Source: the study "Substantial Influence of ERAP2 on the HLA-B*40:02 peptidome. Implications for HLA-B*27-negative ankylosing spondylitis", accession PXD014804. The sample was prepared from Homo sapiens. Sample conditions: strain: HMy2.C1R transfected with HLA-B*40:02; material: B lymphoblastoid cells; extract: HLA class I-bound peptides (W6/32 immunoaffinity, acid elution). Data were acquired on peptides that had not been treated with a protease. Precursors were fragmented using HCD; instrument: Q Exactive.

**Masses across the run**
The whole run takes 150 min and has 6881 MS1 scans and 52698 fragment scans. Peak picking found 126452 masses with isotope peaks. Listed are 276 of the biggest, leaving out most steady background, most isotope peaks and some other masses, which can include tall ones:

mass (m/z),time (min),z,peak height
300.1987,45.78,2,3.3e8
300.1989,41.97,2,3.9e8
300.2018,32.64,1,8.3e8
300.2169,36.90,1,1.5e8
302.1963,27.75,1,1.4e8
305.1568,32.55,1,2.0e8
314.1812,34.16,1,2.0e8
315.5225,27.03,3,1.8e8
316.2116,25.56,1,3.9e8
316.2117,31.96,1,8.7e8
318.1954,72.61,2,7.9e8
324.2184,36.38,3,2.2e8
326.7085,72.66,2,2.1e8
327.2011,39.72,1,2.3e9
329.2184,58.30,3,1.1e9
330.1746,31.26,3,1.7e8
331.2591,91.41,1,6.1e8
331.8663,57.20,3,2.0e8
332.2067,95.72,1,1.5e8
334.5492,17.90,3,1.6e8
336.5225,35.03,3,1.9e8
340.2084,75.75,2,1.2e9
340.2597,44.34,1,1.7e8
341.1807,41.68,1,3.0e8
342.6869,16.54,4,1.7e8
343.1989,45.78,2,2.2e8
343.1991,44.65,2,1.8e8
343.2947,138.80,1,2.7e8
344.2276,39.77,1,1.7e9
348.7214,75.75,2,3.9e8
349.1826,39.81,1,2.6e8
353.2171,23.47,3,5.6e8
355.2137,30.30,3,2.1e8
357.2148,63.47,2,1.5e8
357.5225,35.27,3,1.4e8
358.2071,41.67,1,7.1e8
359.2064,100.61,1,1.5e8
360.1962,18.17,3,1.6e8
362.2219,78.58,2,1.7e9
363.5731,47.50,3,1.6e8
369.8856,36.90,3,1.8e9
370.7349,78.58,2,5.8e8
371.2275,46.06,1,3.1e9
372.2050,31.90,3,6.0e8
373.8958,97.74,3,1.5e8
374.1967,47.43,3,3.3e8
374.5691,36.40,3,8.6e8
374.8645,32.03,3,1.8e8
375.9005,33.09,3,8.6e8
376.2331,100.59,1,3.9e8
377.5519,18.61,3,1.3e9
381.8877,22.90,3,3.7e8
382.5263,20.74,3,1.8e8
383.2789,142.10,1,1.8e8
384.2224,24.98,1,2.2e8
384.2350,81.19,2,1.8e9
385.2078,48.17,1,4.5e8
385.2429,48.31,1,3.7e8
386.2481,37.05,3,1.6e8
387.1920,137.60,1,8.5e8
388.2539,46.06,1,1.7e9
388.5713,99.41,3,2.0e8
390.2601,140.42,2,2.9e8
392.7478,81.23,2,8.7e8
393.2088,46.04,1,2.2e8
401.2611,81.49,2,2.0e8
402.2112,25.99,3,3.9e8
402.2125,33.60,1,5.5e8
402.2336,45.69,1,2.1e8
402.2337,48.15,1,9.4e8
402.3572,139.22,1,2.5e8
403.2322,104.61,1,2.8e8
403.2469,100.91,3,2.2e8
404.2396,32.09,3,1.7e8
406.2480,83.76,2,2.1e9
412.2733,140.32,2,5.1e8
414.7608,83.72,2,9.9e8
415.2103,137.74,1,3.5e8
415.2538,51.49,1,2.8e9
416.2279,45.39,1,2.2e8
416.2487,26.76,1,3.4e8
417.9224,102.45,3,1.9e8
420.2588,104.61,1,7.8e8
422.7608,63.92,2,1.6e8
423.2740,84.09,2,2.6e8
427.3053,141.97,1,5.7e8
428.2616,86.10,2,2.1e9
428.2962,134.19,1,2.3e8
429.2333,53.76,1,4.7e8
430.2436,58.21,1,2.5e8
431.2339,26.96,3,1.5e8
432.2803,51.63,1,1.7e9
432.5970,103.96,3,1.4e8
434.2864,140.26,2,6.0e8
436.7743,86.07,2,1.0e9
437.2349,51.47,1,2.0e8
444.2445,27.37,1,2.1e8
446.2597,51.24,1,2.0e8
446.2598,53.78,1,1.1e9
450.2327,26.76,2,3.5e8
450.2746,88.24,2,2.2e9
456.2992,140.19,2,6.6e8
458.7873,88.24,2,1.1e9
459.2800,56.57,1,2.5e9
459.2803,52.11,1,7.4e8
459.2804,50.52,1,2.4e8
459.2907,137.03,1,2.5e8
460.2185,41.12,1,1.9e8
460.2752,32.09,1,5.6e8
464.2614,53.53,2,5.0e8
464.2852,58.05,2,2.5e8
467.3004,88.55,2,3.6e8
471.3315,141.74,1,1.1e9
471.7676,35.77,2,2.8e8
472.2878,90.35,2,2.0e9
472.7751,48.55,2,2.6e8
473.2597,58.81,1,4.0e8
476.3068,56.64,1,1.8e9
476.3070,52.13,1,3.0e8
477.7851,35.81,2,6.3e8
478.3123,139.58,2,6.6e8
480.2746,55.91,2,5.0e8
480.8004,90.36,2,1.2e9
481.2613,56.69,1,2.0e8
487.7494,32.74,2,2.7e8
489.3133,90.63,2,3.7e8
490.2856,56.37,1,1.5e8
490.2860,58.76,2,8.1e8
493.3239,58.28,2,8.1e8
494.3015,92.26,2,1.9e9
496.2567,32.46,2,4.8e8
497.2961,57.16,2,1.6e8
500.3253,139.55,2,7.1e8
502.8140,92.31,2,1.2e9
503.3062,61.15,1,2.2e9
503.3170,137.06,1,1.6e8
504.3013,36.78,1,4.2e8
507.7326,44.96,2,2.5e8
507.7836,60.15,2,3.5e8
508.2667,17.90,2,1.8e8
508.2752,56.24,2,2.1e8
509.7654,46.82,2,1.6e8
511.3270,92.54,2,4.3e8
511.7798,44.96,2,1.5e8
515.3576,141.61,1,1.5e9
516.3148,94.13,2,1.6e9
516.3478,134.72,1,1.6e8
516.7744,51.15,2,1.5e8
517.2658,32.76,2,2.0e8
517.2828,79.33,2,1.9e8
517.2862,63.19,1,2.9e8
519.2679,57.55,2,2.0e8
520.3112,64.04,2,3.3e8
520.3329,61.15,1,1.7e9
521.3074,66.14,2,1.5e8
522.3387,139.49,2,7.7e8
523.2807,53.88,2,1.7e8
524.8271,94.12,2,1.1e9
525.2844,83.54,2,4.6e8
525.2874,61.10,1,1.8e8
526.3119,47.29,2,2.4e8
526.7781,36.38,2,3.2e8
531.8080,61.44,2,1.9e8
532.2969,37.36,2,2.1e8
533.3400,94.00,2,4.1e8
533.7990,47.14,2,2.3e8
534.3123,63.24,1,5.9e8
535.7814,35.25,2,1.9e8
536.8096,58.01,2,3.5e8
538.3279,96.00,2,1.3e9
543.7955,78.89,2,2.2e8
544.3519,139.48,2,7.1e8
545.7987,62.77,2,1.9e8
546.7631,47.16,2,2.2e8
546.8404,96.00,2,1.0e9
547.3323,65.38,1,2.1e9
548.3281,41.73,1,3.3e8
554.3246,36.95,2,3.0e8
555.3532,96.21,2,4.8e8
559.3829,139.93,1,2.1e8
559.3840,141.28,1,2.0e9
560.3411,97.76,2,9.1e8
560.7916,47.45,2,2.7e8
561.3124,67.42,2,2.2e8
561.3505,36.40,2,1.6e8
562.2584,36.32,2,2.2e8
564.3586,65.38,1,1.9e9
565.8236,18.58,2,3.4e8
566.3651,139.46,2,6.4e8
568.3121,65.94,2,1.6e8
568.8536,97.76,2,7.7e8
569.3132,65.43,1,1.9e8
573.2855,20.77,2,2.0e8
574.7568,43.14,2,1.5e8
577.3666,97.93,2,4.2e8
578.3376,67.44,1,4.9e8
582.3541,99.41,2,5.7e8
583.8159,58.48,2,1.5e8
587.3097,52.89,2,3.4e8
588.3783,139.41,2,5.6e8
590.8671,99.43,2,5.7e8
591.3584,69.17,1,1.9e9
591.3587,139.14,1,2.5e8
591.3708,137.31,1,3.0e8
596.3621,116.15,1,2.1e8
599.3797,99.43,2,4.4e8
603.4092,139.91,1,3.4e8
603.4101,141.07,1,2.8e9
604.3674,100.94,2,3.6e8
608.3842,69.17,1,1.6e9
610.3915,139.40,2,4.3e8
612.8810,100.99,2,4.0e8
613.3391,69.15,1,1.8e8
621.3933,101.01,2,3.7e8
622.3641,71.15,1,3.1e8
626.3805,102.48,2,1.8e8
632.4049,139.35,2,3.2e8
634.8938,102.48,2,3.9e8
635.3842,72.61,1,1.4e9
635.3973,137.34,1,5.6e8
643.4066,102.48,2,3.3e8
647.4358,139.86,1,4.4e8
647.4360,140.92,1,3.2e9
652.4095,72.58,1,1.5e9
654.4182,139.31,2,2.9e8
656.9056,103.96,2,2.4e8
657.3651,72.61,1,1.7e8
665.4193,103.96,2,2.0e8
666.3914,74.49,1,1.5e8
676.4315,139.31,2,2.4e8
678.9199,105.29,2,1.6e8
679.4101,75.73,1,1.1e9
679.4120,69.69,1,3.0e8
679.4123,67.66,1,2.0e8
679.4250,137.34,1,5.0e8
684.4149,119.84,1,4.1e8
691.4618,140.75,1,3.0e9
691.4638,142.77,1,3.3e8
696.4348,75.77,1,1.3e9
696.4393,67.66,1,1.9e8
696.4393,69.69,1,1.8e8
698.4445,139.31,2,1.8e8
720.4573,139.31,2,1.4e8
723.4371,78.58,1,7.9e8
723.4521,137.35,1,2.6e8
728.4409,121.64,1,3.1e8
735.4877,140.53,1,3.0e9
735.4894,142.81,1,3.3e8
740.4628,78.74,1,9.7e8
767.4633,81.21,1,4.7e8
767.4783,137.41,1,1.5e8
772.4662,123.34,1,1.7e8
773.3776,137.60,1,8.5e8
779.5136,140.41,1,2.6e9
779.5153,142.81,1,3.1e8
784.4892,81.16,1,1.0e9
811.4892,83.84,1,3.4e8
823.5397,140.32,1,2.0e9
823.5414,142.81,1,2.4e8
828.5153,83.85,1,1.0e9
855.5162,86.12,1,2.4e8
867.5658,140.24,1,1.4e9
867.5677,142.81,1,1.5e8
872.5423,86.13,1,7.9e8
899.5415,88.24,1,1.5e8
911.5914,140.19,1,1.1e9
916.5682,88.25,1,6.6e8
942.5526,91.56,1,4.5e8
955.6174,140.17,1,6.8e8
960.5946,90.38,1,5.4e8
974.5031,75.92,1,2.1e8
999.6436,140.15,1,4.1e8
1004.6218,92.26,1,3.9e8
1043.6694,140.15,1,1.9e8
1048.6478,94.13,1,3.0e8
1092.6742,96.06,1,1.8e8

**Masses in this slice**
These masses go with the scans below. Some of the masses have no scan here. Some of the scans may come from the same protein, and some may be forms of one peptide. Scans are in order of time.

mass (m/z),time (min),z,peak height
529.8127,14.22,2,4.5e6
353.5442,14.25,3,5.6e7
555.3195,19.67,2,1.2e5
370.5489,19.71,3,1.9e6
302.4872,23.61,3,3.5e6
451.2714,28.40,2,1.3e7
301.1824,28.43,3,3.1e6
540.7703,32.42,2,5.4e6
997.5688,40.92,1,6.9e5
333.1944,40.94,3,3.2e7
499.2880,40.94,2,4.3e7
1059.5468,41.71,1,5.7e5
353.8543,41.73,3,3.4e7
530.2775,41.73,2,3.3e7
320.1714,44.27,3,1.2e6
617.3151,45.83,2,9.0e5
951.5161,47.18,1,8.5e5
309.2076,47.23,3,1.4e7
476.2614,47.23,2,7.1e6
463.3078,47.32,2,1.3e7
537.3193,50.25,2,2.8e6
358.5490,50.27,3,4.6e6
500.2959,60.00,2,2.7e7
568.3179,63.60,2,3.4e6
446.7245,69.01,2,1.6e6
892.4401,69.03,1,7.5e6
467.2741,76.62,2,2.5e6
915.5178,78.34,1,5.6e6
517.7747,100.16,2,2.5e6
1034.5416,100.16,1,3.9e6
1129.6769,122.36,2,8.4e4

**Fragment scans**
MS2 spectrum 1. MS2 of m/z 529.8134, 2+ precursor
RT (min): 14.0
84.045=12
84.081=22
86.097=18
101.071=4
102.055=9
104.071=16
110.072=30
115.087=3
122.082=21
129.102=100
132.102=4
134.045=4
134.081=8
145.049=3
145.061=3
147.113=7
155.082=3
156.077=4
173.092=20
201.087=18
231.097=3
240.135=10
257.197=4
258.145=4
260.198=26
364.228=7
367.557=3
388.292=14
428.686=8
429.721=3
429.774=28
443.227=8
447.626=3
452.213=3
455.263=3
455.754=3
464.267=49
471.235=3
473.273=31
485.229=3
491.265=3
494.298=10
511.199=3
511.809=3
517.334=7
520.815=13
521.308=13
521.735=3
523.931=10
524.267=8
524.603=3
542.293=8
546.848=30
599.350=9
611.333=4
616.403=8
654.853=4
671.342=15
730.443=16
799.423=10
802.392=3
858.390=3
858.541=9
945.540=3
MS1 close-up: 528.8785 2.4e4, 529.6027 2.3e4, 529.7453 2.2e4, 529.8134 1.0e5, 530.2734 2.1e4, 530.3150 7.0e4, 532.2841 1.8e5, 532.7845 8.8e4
Assigned peaks:
132.10,y1
260.20,y2
388.29,y3
517.33,y4
616.40,y5
730.44,y6
858.54,y7
429.77,y7 2+
494.30,y8 2+
201.09,b2
443.23,b4
542.29,b5
671.34,b6
799.42,b7
464.27,b8 2+
455.26,b8-H2O 2+
455.75,b8-NH3 2+
173.09,a2
240.14,EK-H2O internal
257.20,KK internal
258.15,EK internal
84.05,E-H2O immonium
84.08,K-NH3 immonium
86.10,L/I immonium
102.06,E immonium
Best candidate: AEKNVEKKI [very strong]

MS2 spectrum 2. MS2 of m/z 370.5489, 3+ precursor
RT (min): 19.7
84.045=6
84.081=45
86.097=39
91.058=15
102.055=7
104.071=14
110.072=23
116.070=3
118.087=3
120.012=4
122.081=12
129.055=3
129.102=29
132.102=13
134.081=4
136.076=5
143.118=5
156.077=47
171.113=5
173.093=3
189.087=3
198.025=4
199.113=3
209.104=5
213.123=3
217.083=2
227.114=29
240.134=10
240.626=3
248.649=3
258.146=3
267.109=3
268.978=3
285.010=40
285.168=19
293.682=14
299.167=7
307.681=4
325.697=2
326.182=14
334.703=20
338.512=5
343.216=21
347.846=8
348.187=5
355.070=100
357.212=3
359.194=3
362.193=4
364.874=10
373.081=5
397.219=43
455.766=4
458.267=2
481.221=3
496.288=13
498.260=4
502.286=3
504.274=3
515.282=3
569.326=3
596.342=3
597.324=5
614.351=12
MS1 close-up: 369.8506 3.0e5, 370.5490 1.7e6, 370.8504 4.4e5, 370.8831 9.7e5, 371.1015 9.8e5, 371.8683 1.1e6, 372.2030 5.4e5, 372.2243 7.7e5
Assigned peaks:
156.08,y1
227.11,y2
326.18,y3
397.22,y4
199.11,y4 2+
496.29,y5
248.65,y5 2+
258.15,b2
515.28,b4
614.35,b5
307.68,b5 2+
357.21,b6 2+
209.10,y2-H2O
240.13,b2-H2O
498.26,b4-NH3
596.34,b5-H2O
597.32,b5-NH3
299.17,b5-NH3 2+
364.87,precursor-NH3 3+
84.05,E-H2O immonium
84.08,K-NH3 immonium
102.06,E immonium
110.07,H immonium
Best candidate: KEKEVVAVAH [very strong]

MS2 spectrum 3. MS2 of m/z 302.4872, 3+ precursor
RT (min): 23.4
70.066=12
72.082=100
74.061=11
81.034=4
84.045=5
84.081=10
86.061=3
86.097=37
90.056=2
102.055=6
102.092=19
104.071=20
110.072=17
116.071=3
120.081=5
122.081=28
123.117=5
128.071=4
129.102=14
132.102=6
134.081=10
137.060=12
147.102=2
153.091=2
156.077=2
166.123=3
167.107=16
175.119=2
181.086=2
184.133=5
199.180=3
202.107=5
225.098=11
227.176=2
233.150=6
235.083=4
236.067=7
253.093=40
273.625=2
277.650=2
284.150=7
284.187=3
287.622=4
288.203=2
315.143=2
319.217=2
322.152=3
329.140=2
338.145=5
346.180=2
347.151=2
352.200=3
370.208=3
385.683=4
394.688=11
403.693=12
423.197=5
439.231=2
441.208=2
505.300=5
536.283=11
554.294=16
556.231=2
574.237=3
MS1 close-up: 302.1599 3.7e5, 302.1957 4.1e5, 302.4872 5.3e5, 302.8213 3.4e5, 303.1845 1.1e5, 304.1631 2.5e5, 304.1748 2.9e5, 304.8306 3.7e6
Assigned peaks:
132.10,y1
233.15,y2
370.21,y3
554.29,y5
277.65,y5 2+
346.18,y6 2+
403.69,y7 2+
352.20,y3-H2O
439.23,y4-H2O
536.28,y5-H2O
394.69,y7-H2O 2+
225.10,SH internal
253.09,DH internal
322.15,HPS internal
423.20,PSHT internal
70.07,P immonium
72.08,V immonium
74.06,T immonium
86.10,L/I immonium
110.07,H immonium
Best candidate: VDHPSHTL [very strong]

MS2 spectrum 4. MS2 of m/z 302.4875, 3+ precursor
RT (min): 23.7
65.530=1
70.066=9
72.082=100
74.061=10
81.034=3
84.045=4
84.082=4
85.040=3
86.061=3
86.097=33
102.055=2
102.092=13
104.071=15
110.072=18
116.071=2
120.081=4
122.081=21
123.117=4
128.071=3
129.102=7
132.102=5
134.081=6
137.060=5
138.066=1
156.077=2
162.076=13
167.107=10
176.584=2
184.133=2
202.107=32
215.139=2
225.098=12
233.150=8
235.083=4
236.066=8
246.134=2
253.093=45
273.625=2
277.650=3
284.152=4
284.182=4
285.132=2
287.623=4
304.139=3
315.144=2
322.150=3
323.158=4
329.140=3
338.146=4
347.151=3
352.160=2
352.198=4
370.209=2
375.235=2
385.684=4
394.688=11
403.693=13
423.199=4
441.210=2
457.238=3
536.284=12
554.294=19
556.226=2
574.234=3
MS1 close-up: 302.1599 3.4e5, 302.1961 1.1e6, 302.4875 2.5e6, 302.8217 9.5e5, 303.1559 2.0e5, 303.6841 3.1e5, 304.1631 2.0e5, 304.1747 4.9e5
The same precursor as scan 3 and at about the same time. Shared peaks include scan 3's y1, y2, y3, y5, y5 2+ and y7 2+.
Assigned peaks:
132.10,y1
233.15,y2
370.21,y3
457.24,y4
554.29,y5
277.65,y5 2+
403.69,y7 2+
352.16,b3
176.58,b3 2+
215.14,y2-H2O
352.20,y3-H2O
536.28,y5-H2O
394.69,y7-H2O 2+
225.10,SH internal
253.09,DH internal
304.14,HPS-H2O internal
322.15,HPS internal
423.20,PSHT internal
70.07,P immonium
72.08,V immonium
74.06,T immonium
86.10,L/I immonium
110.07,H immonium
Best candidate: VDHPSHTL [very strong]

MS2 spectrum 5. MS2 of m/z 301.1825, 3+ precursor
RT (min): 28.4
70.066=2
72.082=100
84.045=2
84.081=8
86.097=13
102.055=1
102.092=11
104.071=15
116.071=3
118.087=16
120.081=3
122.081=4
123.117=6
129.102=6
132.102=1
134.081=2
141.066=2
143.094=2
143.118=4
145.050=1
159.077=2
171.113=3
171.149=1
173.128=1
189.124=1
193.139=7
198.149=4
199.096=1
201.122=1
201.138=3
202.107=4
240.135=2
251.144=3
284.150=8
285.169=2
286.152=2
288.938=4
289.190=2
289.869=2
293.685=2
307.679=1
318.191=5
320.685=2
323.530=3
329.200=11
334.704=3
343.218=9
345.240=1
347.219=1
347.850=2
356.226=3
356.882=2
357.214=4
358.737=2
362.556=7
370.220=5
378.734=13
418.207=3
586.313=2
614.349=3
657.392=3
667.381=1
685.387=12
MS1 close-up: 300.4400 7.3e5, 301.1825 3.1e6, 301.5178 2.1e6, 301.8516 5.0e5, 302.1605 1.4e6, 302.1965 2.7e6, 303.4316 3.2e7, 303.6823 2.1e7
Compared with scan 2, the neutral mass is about 208.10 Da lighter. The peaks in common include scan 2's b5, b5 2+ and b6 2+. Moved by the same mass: that scan's y3 to 118.09 (y1 here), y4 to 189.12 (y2 here).
Assigned peaks:
118.09,y1
189.12,y2
614.35,b5
307.68,b5 2+
357.21,b6 2+
171.11,y2-H2O
240.14,b2-H2O
72.08,V immonium
84.05,E-H2O immonium
84.08,K-NH3 immonium
102.06,E immonium
Best candidate: KEKEVVAV [strong]

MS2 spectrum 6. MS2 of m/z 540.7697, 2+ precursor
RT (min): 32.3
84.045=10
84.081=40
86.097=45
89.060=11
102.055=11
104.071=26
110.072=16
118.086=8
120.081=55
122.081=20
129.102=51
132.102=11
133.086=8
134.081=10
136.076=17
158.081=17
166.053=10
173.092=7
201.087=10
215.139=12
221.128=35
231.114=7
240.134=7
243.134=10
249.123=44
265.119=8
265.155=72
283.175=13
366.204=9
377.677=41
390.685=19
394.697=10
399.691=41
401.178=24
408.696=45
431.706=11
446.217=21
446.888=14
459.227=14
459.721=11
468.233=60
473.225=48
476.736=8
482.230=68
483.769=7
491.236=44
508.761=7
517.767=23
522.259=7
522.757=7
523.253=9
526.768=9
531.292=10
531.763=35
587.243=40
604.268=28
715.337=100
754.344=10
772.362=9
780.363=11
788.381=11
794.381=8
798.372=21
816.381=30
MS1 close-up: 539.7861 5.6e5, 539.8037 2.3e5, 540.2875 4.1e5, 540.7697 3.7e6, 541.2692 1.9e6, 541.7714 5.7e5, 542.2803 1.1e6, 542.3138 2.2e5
Assigned peaks:
118.09,y1
265.16,y2
366.20,y3
401.18,b3
587.24,b5
715.34,b6
816.38,b7
408.70,b7 2+
482.23,b8 2+
798.37,b7-H2O
399.69,b7-H2O 2+
473.23,b8-H2O 2+
531.76,precursor-H2O 2+
221.13,TF-CO internal
231.11,TF-H2O internal
249.12,TF internal
84.05,E-H2O immonium
84.08,K-NH3 immonium
102.06,E immonium
120.08,F immonium
Best candidate: REDGEKTFV [very strong]

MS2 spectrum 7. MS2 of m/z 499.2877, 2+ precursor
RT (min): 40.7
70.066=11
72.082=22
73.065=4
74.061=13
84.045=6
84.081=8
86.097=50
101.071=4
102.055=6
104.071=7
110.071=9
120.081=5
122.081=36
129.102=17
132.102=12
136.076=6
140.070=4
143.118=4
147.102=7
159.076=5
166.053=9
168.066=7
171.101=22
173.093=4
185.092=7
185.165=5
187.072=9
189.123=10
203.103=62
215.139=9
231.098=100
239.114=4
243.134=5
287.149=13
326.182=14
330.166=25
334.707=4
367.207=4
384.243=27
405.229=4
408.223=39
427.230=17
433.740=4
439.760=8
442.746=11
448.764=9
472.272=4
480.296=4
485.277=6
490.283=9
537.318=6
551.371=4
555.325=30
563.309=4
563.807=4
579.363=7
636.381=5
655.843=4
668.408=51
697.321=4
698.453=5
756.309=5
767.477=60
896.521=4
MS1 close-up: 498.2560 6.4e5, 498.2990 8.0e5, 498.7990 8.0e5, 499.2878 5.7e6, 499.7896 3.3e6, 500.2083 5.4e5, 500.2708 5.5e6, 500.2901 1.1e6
Assigned peaks:
132.10,y1
189.12,y2
326.18,y3
427.23,y4
555.33,y5
668.41,y6
334.71,y6 2+
767.48,y7
384.24,y7 2+
896.52,y8
448.76,y8 2+
231.10,b2
330.17,b3
405.23,b7 2+
433.74,b8 2+
537.32,y5-H2O
439.76,y8-H2O 2+
74.06,a1
203.10,a2
490.28,precursor-H2O 2+
239.11,TH internal
367.21,KTH internal
480.30,LKTH internal
72.08,V immonium
84.05,E-H2O immonium
84.08,K-NH3 immonium
86.10,L/I immonium
102.06,E immonium
110.07,H immonium
Best candidate: TEVLKTHGL [very strong]

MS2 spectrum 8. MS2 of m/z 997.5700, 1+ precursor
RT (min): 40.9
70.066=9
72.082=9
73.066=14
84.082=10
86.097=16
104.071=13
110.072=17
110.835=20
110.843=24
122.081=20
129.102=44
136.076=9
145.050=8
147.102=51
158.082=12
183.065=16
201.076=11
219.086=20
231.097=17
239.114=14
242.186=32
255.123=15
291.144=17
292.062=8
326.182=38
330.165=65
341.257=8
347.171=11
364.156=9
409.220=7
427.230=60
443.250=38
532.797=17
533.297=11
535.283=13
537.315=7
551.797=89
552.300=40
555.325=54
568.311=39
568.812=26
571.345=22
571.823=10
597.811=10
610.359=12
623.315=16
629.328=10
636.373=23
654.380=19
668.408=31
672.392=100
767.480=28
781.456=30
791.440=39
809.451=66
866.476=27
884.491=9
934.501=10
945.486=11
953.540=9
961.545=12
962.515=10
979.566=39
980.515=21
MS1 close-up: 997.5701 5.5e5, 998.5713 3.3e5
The same neutral mass as scan 7, at another charge and at about the same time. Recurring here: scan 7's b2, b3, y3, y4, y5, y6 and y7.
Assigned peaks:
326.18,y3
427.23,y4
555.33,y5
668.41,y6
767.48,y7
231.10,b2
330.17,b3
443.25,b4
571.35,b5
672.39,b6
809.45,b7
866.48,b8
409.22,y4-H2O
537.32,y5-H2O
654.38,b6-H2O
791.44,b7-H2O
781.46,a7
239.11,TH internal
242.19,LK internal
341.26,VLK internal
72.08,V immonium
84.08,K-NH3 immonium
86.10,L/I immonium
110.07,H immonium
Best candidate: TEVLKTHGL [very strong]

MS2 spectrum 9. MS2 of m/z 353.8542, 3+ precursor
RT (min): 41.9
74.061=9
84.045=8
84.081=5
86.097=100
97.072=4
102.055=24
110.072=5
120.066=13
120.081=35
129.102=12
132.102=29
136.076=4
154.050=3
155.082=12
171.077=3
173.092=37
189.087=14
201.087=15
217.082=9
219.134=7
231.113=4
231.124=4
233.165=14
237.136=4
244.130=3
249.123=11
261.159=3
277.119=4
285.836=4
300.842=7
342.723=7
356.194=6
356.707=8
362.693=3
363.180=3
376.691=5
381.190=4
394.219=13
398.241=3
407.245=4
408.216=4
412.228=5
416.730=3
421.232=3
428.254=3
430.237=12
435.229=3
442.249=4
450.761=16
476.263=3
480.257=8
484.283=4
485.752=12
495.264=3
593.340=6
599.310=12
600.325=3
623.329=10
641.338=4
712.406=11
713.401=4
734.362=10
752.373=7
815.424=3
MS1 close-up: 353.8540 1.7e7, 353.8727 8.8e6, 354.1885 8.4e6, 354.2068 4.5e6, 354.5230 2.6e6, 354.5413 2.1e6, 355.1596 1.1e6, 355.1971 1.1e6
Assigned peaks:
120.07,y1
219.13,y2
356.19,y3
484.28,y4
599.31,y5
712.41,y6
356.71,y6 2+
430.24,y7 2+
201.09,b2
102.06,y1-H2O
421.23,y7-H2O 2+
485.75,y8-H2O 2+
173.09,a2
233.17,FL-CO internal
237.14,HV internal
244.13,DK internal
249.12,EF-CO internal
261.16,FL internal
277.12,EF internal
381.19,DKH internal
480.26,DKHV internal
74.06,T immonium
84.05,E-H2O immonium
84.08,K-NH3 immonium
86.10,L/I immonium
110.07,H immonium
120.08,F immonium
Best candidate: AEFLDKHVT [very strong]

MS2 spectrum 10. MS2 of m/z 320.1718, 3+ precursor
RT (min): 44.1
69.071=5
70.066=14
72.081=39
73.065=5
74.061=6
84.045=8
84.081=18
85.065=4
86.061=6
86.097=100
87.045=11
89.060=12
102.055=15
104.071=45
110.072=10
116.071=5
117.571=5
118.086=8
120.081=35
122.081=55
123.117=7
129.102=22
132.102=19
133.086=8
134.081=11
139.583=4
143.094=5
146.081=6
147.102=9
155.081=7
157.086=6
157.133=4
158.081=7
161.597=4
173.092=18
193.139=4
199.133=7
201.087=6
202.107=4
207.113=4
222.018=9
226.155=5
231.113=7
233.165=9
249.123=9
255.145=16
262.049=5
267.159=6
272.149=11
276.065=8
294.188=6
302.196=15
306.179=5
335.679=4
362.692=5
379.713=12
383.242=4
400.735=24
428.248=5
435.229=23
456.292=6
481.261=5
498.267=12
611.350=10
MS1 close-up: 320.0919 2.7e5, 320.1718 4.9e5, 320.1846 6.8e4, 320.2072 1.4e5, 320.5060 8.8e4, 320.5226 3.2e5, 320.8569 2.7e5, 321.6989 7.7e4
Relative to scan 9, this peptide measures about 101.05 Da lighter. Recurring here: that scan's b2. Moved by the same mass: scan 9's y2 to 118.09 (y1 here), y3 to 255.15 (y2 here), y4 to 383.24 (y3 here), y5 to 498.27 (y4 here), y6 to 611.35 (y5 here).
Assigned peaks:
118.09,y1
255.15,y2
383.24,y3
498.27,y4
611.35,y5
306.18,y5 2+
379.71,y6 2+
201.09,b2
435.23,y7-H2O 2+
173.09,a2
72.08,V immonium
84.05,E-H2O immonium
84.08,K-NH3 immonium
86.10,L/I immonium
102.06,E immonium
110.07,H immonium
120.08,F immonium
Best candidate: AEFLDKHV [very strong]

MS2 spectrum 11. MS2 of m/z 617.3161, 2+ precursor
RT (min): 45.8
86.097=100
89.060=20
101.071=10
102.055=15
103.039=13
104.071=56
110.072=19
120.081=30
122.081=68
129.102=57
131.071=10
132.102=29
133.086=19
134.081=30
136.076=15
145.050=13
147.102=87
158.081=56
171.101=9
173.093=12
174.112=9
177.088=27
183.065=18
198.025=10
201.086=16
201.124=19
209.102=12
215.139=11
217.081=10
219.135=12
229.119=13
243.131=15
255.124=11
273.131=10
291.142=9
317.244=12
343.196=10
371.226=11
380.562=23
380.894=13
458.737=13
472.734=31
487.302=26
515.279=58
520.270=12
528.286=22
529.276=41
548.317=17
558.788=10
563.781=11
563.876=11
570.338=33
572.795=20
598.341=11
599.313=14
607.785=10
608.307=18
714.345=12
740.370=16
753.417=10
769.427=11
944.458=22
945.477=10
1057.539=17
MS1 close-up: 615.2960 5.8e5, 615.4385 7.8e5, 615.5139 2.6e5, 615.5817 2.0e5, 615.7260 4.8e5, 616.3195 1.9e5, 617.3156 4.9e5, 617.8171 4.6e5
Assigned peaks:
177.09,y2
528.29,b4
740.37,b6
944.46,b8
472.73,b8 2+
1057.54,b9
529.28,b9 2+
572.80,b10 2+
520.27,b9-H2O 2+
563.78,b10-H2O 2+
608.31,precursor-H2O 2+
86.10,L/I immonium
102.06,E immonium
120.08,F immonium
Best candidate: REKNPDGFLSA [very strong]

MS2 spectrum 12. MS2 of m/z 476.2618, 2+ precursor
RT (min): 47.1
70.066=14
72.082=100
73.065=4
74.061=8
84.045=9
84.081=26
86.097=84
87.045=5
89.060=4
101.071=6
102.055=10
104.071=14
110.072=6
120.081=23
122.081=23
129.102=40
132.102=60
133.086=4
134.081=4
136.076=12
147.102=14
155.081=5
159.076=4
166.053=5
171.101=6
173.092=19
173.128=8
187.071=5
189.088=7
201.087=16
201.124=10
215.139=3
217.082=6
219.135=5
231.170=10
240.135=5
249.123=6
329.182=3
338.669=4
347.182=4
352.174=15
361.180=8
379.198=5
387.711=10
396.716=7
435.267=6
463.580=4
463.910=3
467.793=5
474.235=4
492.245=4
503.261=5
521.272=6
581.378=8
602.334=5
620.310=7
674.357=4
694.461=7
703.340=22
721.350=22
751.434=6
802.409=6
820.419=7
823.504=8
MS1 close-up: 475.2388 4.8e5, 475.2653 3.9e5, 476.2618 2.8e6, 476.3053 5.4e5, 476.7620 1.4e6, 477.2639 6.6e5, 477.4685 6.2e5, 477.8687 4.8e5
Assigned peaks:
132.10,y1
231.17,y2
751.43,y6
201.09,b2
329.18,b3
492.25,b4
620.31,b5
721.35,b6
361.18,b6 2+
820.42,b7
474.24,b4-H2O
703.34,b6-H2O
352.17,b6-H2O 2+
802.41,b7-H2O
173.09,a2
173.13,TV-CO internal
201.12,TV internal
521.27,KYQT internal
72.08,V immonium
74.06,T immonium
84.05,E-H2O immonium
84.08,K-NH3 immonium
86.10,L/I immonium
101.07,Q immonium
102.06,E immonium
136.08,Y immonium
Best candidate: AEKYQTVI [very strong]

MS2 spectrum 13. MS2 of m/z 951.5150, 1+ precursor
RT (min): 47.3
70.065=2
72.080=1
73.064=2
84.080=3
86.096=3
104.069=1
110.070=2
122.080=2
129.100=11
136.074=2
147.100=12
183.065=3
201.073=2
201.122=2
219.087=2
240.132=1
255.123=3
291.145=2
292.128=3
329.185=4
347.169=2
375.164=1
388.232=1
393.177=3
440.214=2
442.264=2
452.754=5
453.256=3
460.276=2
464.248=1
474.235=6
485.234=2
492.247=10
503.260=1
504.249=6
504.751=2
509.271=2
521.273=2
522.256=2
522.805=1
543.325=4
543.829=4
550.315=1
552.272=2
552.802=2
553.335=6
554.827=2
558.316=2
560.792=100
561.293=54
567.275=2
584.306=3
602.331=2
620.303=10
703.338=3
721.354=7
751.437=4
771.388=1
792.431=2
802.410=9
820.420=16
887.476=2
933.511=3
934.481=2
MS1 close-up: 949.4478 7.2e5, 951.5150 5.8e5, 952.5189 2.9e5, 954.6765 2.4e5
Same neutral mass as scan 12, at another charge and at about the same time. Shared peaks include scan 12's b3, b4, b5, b6, b7 and y6.
Assigned peaks:
460.28,y4
751.44,y6
329.19,b3
492.25,b4
620.30,b5
721.35,b6
820.42,b7
442.26,y4-H2O
474.24,b4-H2O
703.34,b6-H2O
802.41,b7-H2O
464.25,a4
792.43,a7
933.51,precursor-H2O
934.48,precursor-NH3
393.18,YQT internal
521.27,KYQT internal
72.08,V immonium
84.08,K-NH3 immonium
86.10,L/I immonium
136.07,Y immonium
Best candidate: AEKYQTVI [very strong]

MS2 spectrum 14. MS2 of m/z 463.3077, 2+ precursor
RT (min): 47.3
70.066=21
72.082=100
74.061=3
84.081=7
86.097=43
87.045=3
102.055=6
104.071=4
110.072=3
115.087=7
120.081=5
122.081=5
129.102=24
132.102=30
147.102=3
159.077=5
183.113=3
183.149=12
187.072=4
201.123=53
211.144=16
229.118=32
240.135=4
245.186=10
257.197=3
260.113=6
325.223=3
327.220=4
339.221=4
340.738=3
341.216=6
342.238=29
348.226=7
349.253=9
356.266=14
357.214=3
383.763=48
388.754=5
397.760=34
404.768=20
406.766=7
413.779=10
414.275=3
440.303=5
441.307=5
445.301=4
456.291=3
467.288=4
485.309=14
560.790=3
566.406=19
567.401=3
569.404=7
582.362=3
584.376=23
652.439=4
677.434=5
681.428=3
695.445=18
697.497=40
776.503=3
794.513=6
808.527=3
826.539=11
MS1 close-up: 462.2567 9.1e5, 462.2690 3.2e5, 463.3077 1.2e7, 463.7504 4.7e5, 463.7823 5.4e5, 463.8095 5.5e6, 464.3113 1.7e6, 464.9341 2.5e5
Assigned peaks:
132.10,y1
245.19,y2
342.24,y3
441.31,y4
569.40,y5
697.50,y6
349.25,y6 2+
826.54,y7
229.12,b2
357.21,b3
485.31,b4
584.38,b5
681.43,b6
341.22,b6 2+
794.51,b7
397.76,b7 2+
340.74,y6-NH3 2+
808.53,y7-H2O
404.77,y7-H2O 2+
776.50,b7-H2O
388.75,b7-H2O 2+
201.12,a2
183.15,PL-CO internal
211.14,PL internal
257.20,KK internal
325.22,KVP internal
356.27,KKV internal
70.07,P immonium
72.08,V immonium
84.08,K-NH3 immonium
86.10,L/I immonium
102.06,E immonium
Best candidate: VEKKVPLL [very strong]

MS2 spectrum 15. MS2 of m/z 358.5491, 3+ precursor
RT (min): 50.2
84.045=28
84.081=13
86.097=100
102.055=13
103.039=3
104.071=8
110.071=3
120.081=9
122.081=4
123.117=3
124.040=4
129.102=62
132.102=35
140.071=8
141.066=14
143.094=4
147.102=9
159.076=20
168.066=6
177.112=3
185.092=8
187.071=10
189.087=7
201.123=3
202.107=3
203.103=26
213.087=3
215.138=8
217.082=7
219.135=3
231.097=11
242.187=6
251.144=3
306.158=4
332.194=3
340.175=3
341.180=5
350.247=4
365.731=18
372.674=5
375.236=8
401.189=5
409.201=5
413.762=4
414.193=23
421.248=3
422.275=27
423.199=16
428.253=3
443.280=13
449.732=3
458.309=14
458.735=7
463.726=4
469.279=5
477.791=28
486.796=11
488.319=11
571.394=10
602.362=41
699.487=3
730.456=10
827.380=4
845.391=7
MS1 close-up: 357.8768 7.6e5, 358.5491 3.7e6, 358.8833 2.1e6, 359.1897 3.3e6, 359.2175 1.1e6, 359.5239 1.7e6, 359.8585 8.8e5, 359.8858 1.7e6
Assigned peaks:
132.10,y1
219.14,y2
375.24,y3
488.32,y4
602.36,y5
730.46,y6
365.73,y6 2+
422.28,y7 2+
486.80,y8 2+
231.10,b2
428.25,b7 2+
201.12,y2-H2O
413.76,y7-NH3 2+
477.79,y8-H2O 2+
213.09,b2-H2O
203.10,a2
242.19,LK internal
84.05,E-H2O immonium
84.08,K-NH3 immonium
86.10,L/I immonium
102.06,E immonium
Best candidate: TELKNLRSL [very strong]

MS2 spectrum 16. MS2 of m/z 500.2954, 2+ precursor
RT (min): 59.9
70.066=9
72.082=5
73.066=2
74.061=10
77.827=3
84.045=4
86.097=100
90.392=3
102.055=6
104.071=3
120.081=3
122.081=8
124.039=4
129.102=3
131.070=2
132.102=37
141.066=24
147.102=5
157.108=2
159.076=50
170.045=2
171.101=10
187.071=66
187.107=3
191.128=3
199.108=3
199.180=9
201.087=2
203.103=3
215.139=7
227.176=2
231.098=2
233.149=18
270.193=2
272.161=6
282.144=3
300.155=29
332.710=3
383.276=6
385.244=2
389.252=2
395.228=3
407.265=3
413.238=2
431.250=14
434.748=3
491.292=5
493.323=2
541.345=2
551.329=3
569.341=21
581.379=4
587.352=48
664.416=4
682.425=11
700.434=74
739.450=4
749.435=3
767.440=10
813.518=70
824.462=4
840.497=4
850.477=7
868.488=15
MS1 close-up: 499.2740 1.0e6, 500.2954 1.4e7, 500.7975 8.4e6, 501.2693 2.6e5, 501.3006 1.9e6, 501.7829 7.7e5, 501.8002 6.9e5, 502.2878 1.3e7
Assigned peaks:
132.10,y1
233.15,y2
431.25,y4
587.35,y5
700.43,y6
813.52,y7
407.27,y7 2+
187.07,b2
300.16,b3
413.24,b4
569.34,b5
767.44,b7
868.49,b8
434.75,b8 2+
215.14,y2-H2O
682.43,y6-H2O
282.14,b3-H2O
395.23,b4-H2O
551.33,b5-H2O
749.44,b7-H2O
850.48,b8-H2O
159.08,a2
272.16,a3
385.24,a4
541.35,a5
739.45,a7
840.50,a8
491.29,precursor-H2O 2+
199.11,PT internal
199.18,LI-CO internal
203.10,TT internal
227.18,LI internal
270.19,IR internal
383.28,LIR internal
70.07,P immonium
74.06,T immonium
84.05,E-H2O immonium
86.10,L/I immonium
102.06,E immonium
Best candidate: GELIRPTTL [very strong]

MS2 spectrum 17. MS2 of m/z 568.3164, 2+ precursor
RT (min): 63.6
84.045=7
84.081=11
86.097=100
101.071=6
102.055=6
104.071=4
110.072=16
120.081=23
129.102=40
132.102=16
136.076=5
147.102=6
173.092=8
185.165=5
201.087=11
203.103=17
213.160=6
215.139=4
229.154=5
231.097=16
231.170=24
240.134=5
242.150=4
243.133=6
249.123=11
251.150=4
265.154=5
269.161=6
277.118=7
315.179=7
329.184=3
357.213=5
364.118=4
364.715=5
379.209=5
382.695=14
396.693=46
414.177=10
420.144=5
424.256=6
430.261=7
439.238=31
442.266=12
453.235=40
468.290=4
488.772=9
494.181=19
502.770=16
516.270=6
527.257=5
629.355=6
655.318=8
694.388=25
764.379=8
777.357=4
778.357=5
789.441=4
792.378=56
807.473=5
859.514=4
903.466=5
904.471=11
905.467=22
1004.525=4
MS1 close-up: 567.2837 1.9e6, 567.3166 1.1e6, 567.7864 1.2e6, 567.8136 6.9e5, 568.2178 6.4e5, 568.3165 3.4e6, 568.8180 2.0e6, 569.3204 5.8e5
Assigned peaks:
132.10,y1
231.17,y2
859.51,y7
430.26,y7 2+
277.12,b2
414.18,b3
527.26,b4
655.32,b5
792.38,b6
396.69,b6 2+
905.47,b7
453.24,b7 2+
1004.53,b8
502.77,b8 2+
213.16,y2-H2O
249.12,a2
764.38,a6
242.15,IQ internal
251.15,HI internal
379.21,HIQ internal
516.27,HIQH internal
84.05,E-H2O immonium
86.10,L/I immonium
101.07,Q immonium
102.06,E immonium
110.07,H immonium
120.08,F immonium
Best candidate: FEHIQHIVI [very strong]
Another precursor seems to contribute: AEKLPNLTHL, 2+, precursor 568.33. Ions: b2 201.09, y2 269.16, b3 329.18, b4 442.27, y6 694.39, y7 807.47

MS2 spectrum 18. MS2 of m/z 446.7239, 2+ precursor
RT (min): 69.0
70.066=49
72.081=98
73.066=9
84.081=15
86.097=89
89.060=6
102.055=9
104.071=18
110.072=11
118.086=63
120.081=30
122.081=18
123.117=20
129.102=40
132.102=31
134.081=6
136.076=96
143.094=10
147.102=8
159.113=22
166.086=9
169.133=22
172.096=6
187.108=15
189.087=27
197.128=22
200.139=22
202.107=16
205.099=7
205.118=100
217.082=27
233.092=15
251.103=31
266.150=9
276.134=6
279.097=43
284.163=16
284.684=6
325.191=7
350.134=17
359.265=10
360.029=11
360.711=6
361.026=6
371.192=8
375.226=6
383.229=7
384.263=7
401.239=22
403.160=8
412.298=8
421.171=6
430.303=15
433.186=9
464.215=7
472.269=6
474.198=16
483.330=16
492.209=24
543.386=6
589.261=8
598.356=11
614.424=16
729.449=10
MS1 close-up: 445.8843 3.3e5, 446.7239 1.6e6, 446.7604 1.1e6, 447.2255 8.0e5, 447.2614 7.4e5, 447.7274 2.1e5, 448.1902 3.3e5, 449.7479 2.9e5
Assigned peaks:
118.09,y1
205.12,y2
401.24,y4
217.08,b2
421.17,b4
492.21,b5
589.26,b6
187.11,y2-H2O
383.23,y4-H2O
403.16,b4-H2O
474.20,b5-H2O
189.09,a2
464.22,a5
266.15,PVS-H2O internal
276.13,FGA internal
284.16,PVS internal
70.07,P immonium
72.08,V immonium
102.06,E immonium
120.08,F immonium
Best candidate: SEFGAPVSV [very strong]

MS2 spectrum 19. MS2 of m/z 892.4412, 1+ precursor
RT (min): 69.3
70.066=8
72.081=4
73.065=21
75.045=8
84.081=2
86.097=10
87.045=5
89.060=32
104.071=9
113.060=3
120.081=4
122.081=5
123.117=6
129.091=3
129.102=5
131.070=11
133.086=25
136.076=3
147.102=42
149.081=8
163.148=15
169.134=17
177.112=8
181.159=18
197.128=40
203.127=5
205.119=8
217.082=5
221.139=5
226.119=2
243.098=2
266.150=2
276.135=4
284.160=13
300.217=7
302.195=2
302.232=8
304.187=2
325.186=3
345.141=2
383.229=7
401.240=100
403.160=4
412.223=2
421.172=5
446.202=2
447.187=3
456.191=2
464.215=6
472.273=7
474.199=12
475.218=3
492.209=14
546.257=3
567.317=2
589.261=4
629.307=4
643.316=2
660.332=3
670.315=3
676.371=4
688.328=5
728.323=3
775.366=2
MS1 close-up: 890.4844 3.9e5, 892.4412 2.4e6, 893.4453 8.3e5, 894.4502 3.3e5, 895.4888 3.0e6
Same neutral mass as scan 18, at another charge and at about the same time. Recurring here: scan 18's b2, b4, b5, b6, y2 and y4.
Assigned peaks:
205.12,y2
304.19,y3
401.24,y4
472.27,y5
676.37,y7
217.08,b2
421.17,b4
492.21,b5
589.26,b6
688.33,b7
775.37,b8
383.23,y4-H2O
403.16,b4-H2O
474.20,b5-H2O
670.32,b7-H2O
464.22,a5
660.33,a7
226.12,GAP internal
266.15,PVS-H2O internal
276.14,FGA internal
284.16,PVS internal
325.19,GAPV internal
70.07,P immonium
72.08,V immonium
120.08,F immonium
Best candidate: SEFGAPVSV [very strong]

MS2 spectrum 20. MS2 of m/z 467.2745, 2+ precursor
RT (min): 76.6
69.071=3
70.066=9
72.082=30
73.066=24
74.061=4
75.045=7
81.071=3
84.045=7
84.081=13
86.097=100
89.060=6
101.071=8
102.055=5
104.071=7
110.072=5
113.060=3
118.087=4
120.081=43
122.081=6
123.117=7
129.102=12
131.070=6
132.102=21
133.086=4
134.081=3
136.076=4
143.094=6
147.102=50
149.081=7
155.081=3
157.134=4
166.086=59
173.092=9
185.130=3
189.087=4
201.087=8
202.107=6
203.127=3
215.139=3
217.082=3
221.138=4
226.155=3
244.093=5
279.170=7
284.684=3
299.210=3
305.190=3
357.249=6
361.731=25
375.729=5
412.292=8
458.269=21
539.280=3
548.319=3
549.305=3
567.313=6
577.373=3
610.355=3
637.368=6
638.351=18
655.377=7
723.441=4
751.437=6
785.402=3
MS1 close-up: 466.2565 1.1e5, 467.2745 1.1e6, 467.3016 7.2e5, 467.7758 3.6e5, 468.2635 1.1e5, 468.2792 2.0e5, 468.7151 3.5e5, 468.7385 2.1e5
Assigned peaks:
166.09,y1
279.17,y2
577.37,y5
244.09,b2
655.38,b6
567.31,b5-NH3
637.37,b6-H2O
638.35,b6-NH3
751.44,b7-NH3
375.73,b7-H2O 2+
101.07,a1
458.27,precursor-H2O 2+
157.13,AI-CO internal
185.13,AI internal
299.21,KVA internal
412.29,IKVA internal
72.08,V immonium
84.05,Q-NH3 immonium
84.08,K-NH3 immonium
86.10,L/I immonium
120.08,F immonium
Best candidate: QDIKVAIF [strong]

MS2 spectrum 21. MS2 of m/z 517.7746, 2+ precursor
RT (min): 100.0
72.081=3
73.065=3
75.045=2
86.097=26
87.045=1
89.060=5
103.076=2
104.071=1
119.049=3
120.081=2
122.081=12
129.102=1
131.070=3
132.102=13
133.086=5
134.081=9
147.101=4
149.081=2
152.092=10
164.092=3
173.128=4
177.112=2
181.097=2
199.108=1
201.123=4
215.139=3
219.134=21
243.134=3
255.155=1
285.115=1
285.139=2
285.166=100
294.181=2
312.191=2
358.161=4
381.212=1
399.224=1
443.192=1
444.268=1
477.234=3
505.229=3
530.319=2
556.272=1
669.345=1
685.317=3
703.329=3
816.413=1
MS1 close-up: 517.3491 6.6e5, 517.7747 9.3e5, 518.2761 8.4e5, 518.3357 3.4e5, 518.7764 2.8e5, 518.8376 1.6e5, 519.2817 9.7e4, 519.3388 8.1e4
Assigned peaks:
132.10,y1
219.13,y2
530.32,y5
243.13,b2
358.16,b3
505.23,b4
703.33,b6
816.41,b7
201.12,y2-H2O
685.32,b6-H2O
215.14,a2
477.23,a4
294.18,PTI-H2O internal
312.19,PTI internal
399.22,PTIS internal
86.10,L/I immonium
120.08,F immonium
Best candidate: LEDFPTISL [very strong]

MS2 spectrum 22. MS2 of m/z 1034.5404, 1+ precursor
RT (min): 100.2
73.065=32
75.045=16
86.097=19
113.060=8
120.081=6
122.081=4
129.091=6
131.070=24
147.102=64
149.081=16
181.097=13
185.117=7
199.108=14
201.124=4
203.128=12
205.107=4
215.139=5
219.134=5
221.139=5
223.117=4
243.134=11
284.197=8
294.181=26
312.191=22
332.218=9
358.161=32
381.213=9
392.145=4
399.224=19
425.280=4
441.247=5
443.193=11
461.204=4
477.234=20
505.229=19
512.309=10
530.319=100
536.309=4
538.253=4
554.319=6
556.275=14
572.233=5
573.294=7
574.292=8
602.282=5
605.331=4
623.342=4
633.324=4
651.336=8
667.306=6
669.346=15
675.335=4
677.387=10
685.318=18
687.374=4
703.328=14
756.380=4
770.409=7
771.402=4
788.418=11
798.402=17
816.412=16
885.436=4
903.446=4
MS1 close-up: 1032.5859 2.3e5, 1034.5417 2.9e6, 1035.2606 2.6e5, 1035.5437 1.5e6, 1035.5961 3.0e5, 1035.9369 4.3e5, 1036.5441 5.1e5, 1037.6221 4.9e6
The same neutral mass as scan 21, in a different charge state and at about the same time. Shared peaks include that scan's b2, b3, b4, b6, b7, y2 and y5.
Assigned peaks:
219.13,y2
332.22,y3
530.32,y5
677.39,y6
243.13,b2
358.16,b3
505.23,b4
602.28,b5
703.33,b6
816.41,b7
903.45,b8
201.12,y2-H2O
512.31,y5-H2O
685.32,b6-H2O
798.40,b7-H2O
885.44,b8-H2O
215.14,a2
477.23,a4
675.34,a6
788.42,a7
294.18,PTI-H2O internal
312.19,PTI internal
392.15,EDF internal
399.22,PTIS internal
461.20,DFPT internal
86.10,L/I immonium
120.08,F immonium
Best candidate: LEDFPTISL [very strong]

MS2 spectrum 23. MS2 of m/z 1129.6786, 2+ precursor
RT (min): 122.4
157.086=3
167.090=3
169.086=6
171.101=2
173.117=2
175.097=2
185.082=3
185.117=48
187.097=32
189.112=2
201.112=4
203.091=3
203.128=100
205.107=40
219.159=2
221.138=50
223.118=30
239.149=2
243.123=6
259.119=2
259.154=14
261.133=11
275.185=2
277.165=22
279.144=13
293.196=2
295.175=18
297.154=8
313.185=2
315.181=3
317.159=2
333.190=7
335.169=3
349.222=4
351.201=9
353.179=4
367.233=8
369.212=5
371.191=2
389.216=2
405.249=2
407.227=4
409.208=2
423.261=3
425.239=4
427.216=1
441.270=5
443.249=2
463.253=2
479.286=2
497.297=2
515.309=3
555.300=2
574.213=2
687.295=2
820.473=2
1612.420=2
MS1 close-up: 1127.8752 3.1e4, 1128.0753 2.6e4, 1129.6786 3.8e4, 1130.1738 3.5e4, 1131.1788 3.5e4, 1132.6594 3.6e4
Assigned peaks: none
Best candidate: unassigned

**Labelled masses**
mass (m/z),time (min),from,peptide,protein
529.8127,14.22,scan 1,AEKNVEKKI,RPL13A
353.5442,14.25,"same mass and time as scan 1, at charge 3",AEKNVEKKI,RPL13A
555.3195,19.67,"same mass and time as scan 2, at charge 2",KEKEVVAVAH,SMG1
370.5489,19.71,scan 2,KEKEVVAVAH,SMG1
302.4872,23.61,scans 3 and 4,VDHPSHTL,SMG1
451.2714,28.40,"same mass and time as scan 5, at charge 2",KEKEVVAV,SMG1
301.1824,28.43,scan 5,KEKEVVAV,SMG1
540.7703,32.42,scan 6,REDGEKTFV,SUZ12
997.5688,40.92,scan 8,TEVLKTHGL,RPL13A
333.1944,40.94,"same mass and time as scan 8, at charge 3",TEVLKTHGL,RPL13A
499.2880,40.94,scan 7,TEVLKTHGL,RPL13A
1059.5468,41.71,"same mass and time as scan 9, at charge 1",AEFLDKHVT,FDFT1
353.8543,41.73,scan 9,AEFLDKHVT,FDFT1
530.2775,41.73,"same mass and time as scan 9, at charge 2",AEFLDKHVT,FDFT1
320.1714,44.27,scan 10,AEFLDKHV,FDFT1
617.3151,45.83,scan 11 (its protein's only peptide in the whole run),REKNPDGFLSA,GPR108 (rests on one peptide)
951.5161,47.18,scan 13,AEKYQTVI,FDFT1
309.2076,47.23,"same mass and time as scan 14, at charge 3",VEKKVPLL,FDFT1
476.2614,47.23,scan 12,AEKYQTVI,FDFT1
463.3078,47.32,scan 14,VEKKVPLL,FDFT1
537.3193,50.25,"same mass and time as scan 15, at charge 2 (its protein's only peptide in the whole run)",TELKNLRSL,WAC (rests on one peptide)
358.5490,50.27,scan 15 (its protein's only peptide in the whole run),TELKNLRSL,WAC (rests on one peptide)
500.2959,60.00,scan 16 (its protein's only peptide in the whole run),GELIRPTTL,PIAS3 (rests on one peptide)
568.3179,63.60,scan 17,FEHIQHIVI,SLFN13 (or a close relative)
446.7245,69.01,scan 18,SEFGAPVSV,PELP1
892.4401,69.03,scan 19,SEFGAPVSV,PELP1
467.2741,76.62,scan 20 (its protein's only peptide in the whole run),QDIKVAIF,TRIM24 (rests on one peptide)
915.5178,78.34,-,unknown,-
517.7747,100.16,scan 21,LEDFPTISL,FDFT1
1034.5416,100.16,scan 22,LEDFPTISL,FDFT1
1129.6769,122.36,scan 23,unknown,-

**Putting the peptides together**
- Scans 1, 7 and 8: 2 peptides of Large ribosomal subunit protein uL13 (RPL13A, P40429). These scans cover residues 181-189 and 193-201 of its 203 residues.
- Scans 2, 3, 4 and 5: 3 peptides of Serine/threonine-protein kinase SMG1 (SMG1, Q96Q15). These scans cover residues 537-546 and 2525-2532 of its 3661 residues.
- Scans 9, 10, 12, 13, 14, 21 and 22: 5 peptides of Squalene synthase (FDFT1, P37268). These scans cover residues 90-97, 122-130, 136-143 and 155-163 of its 417 residues.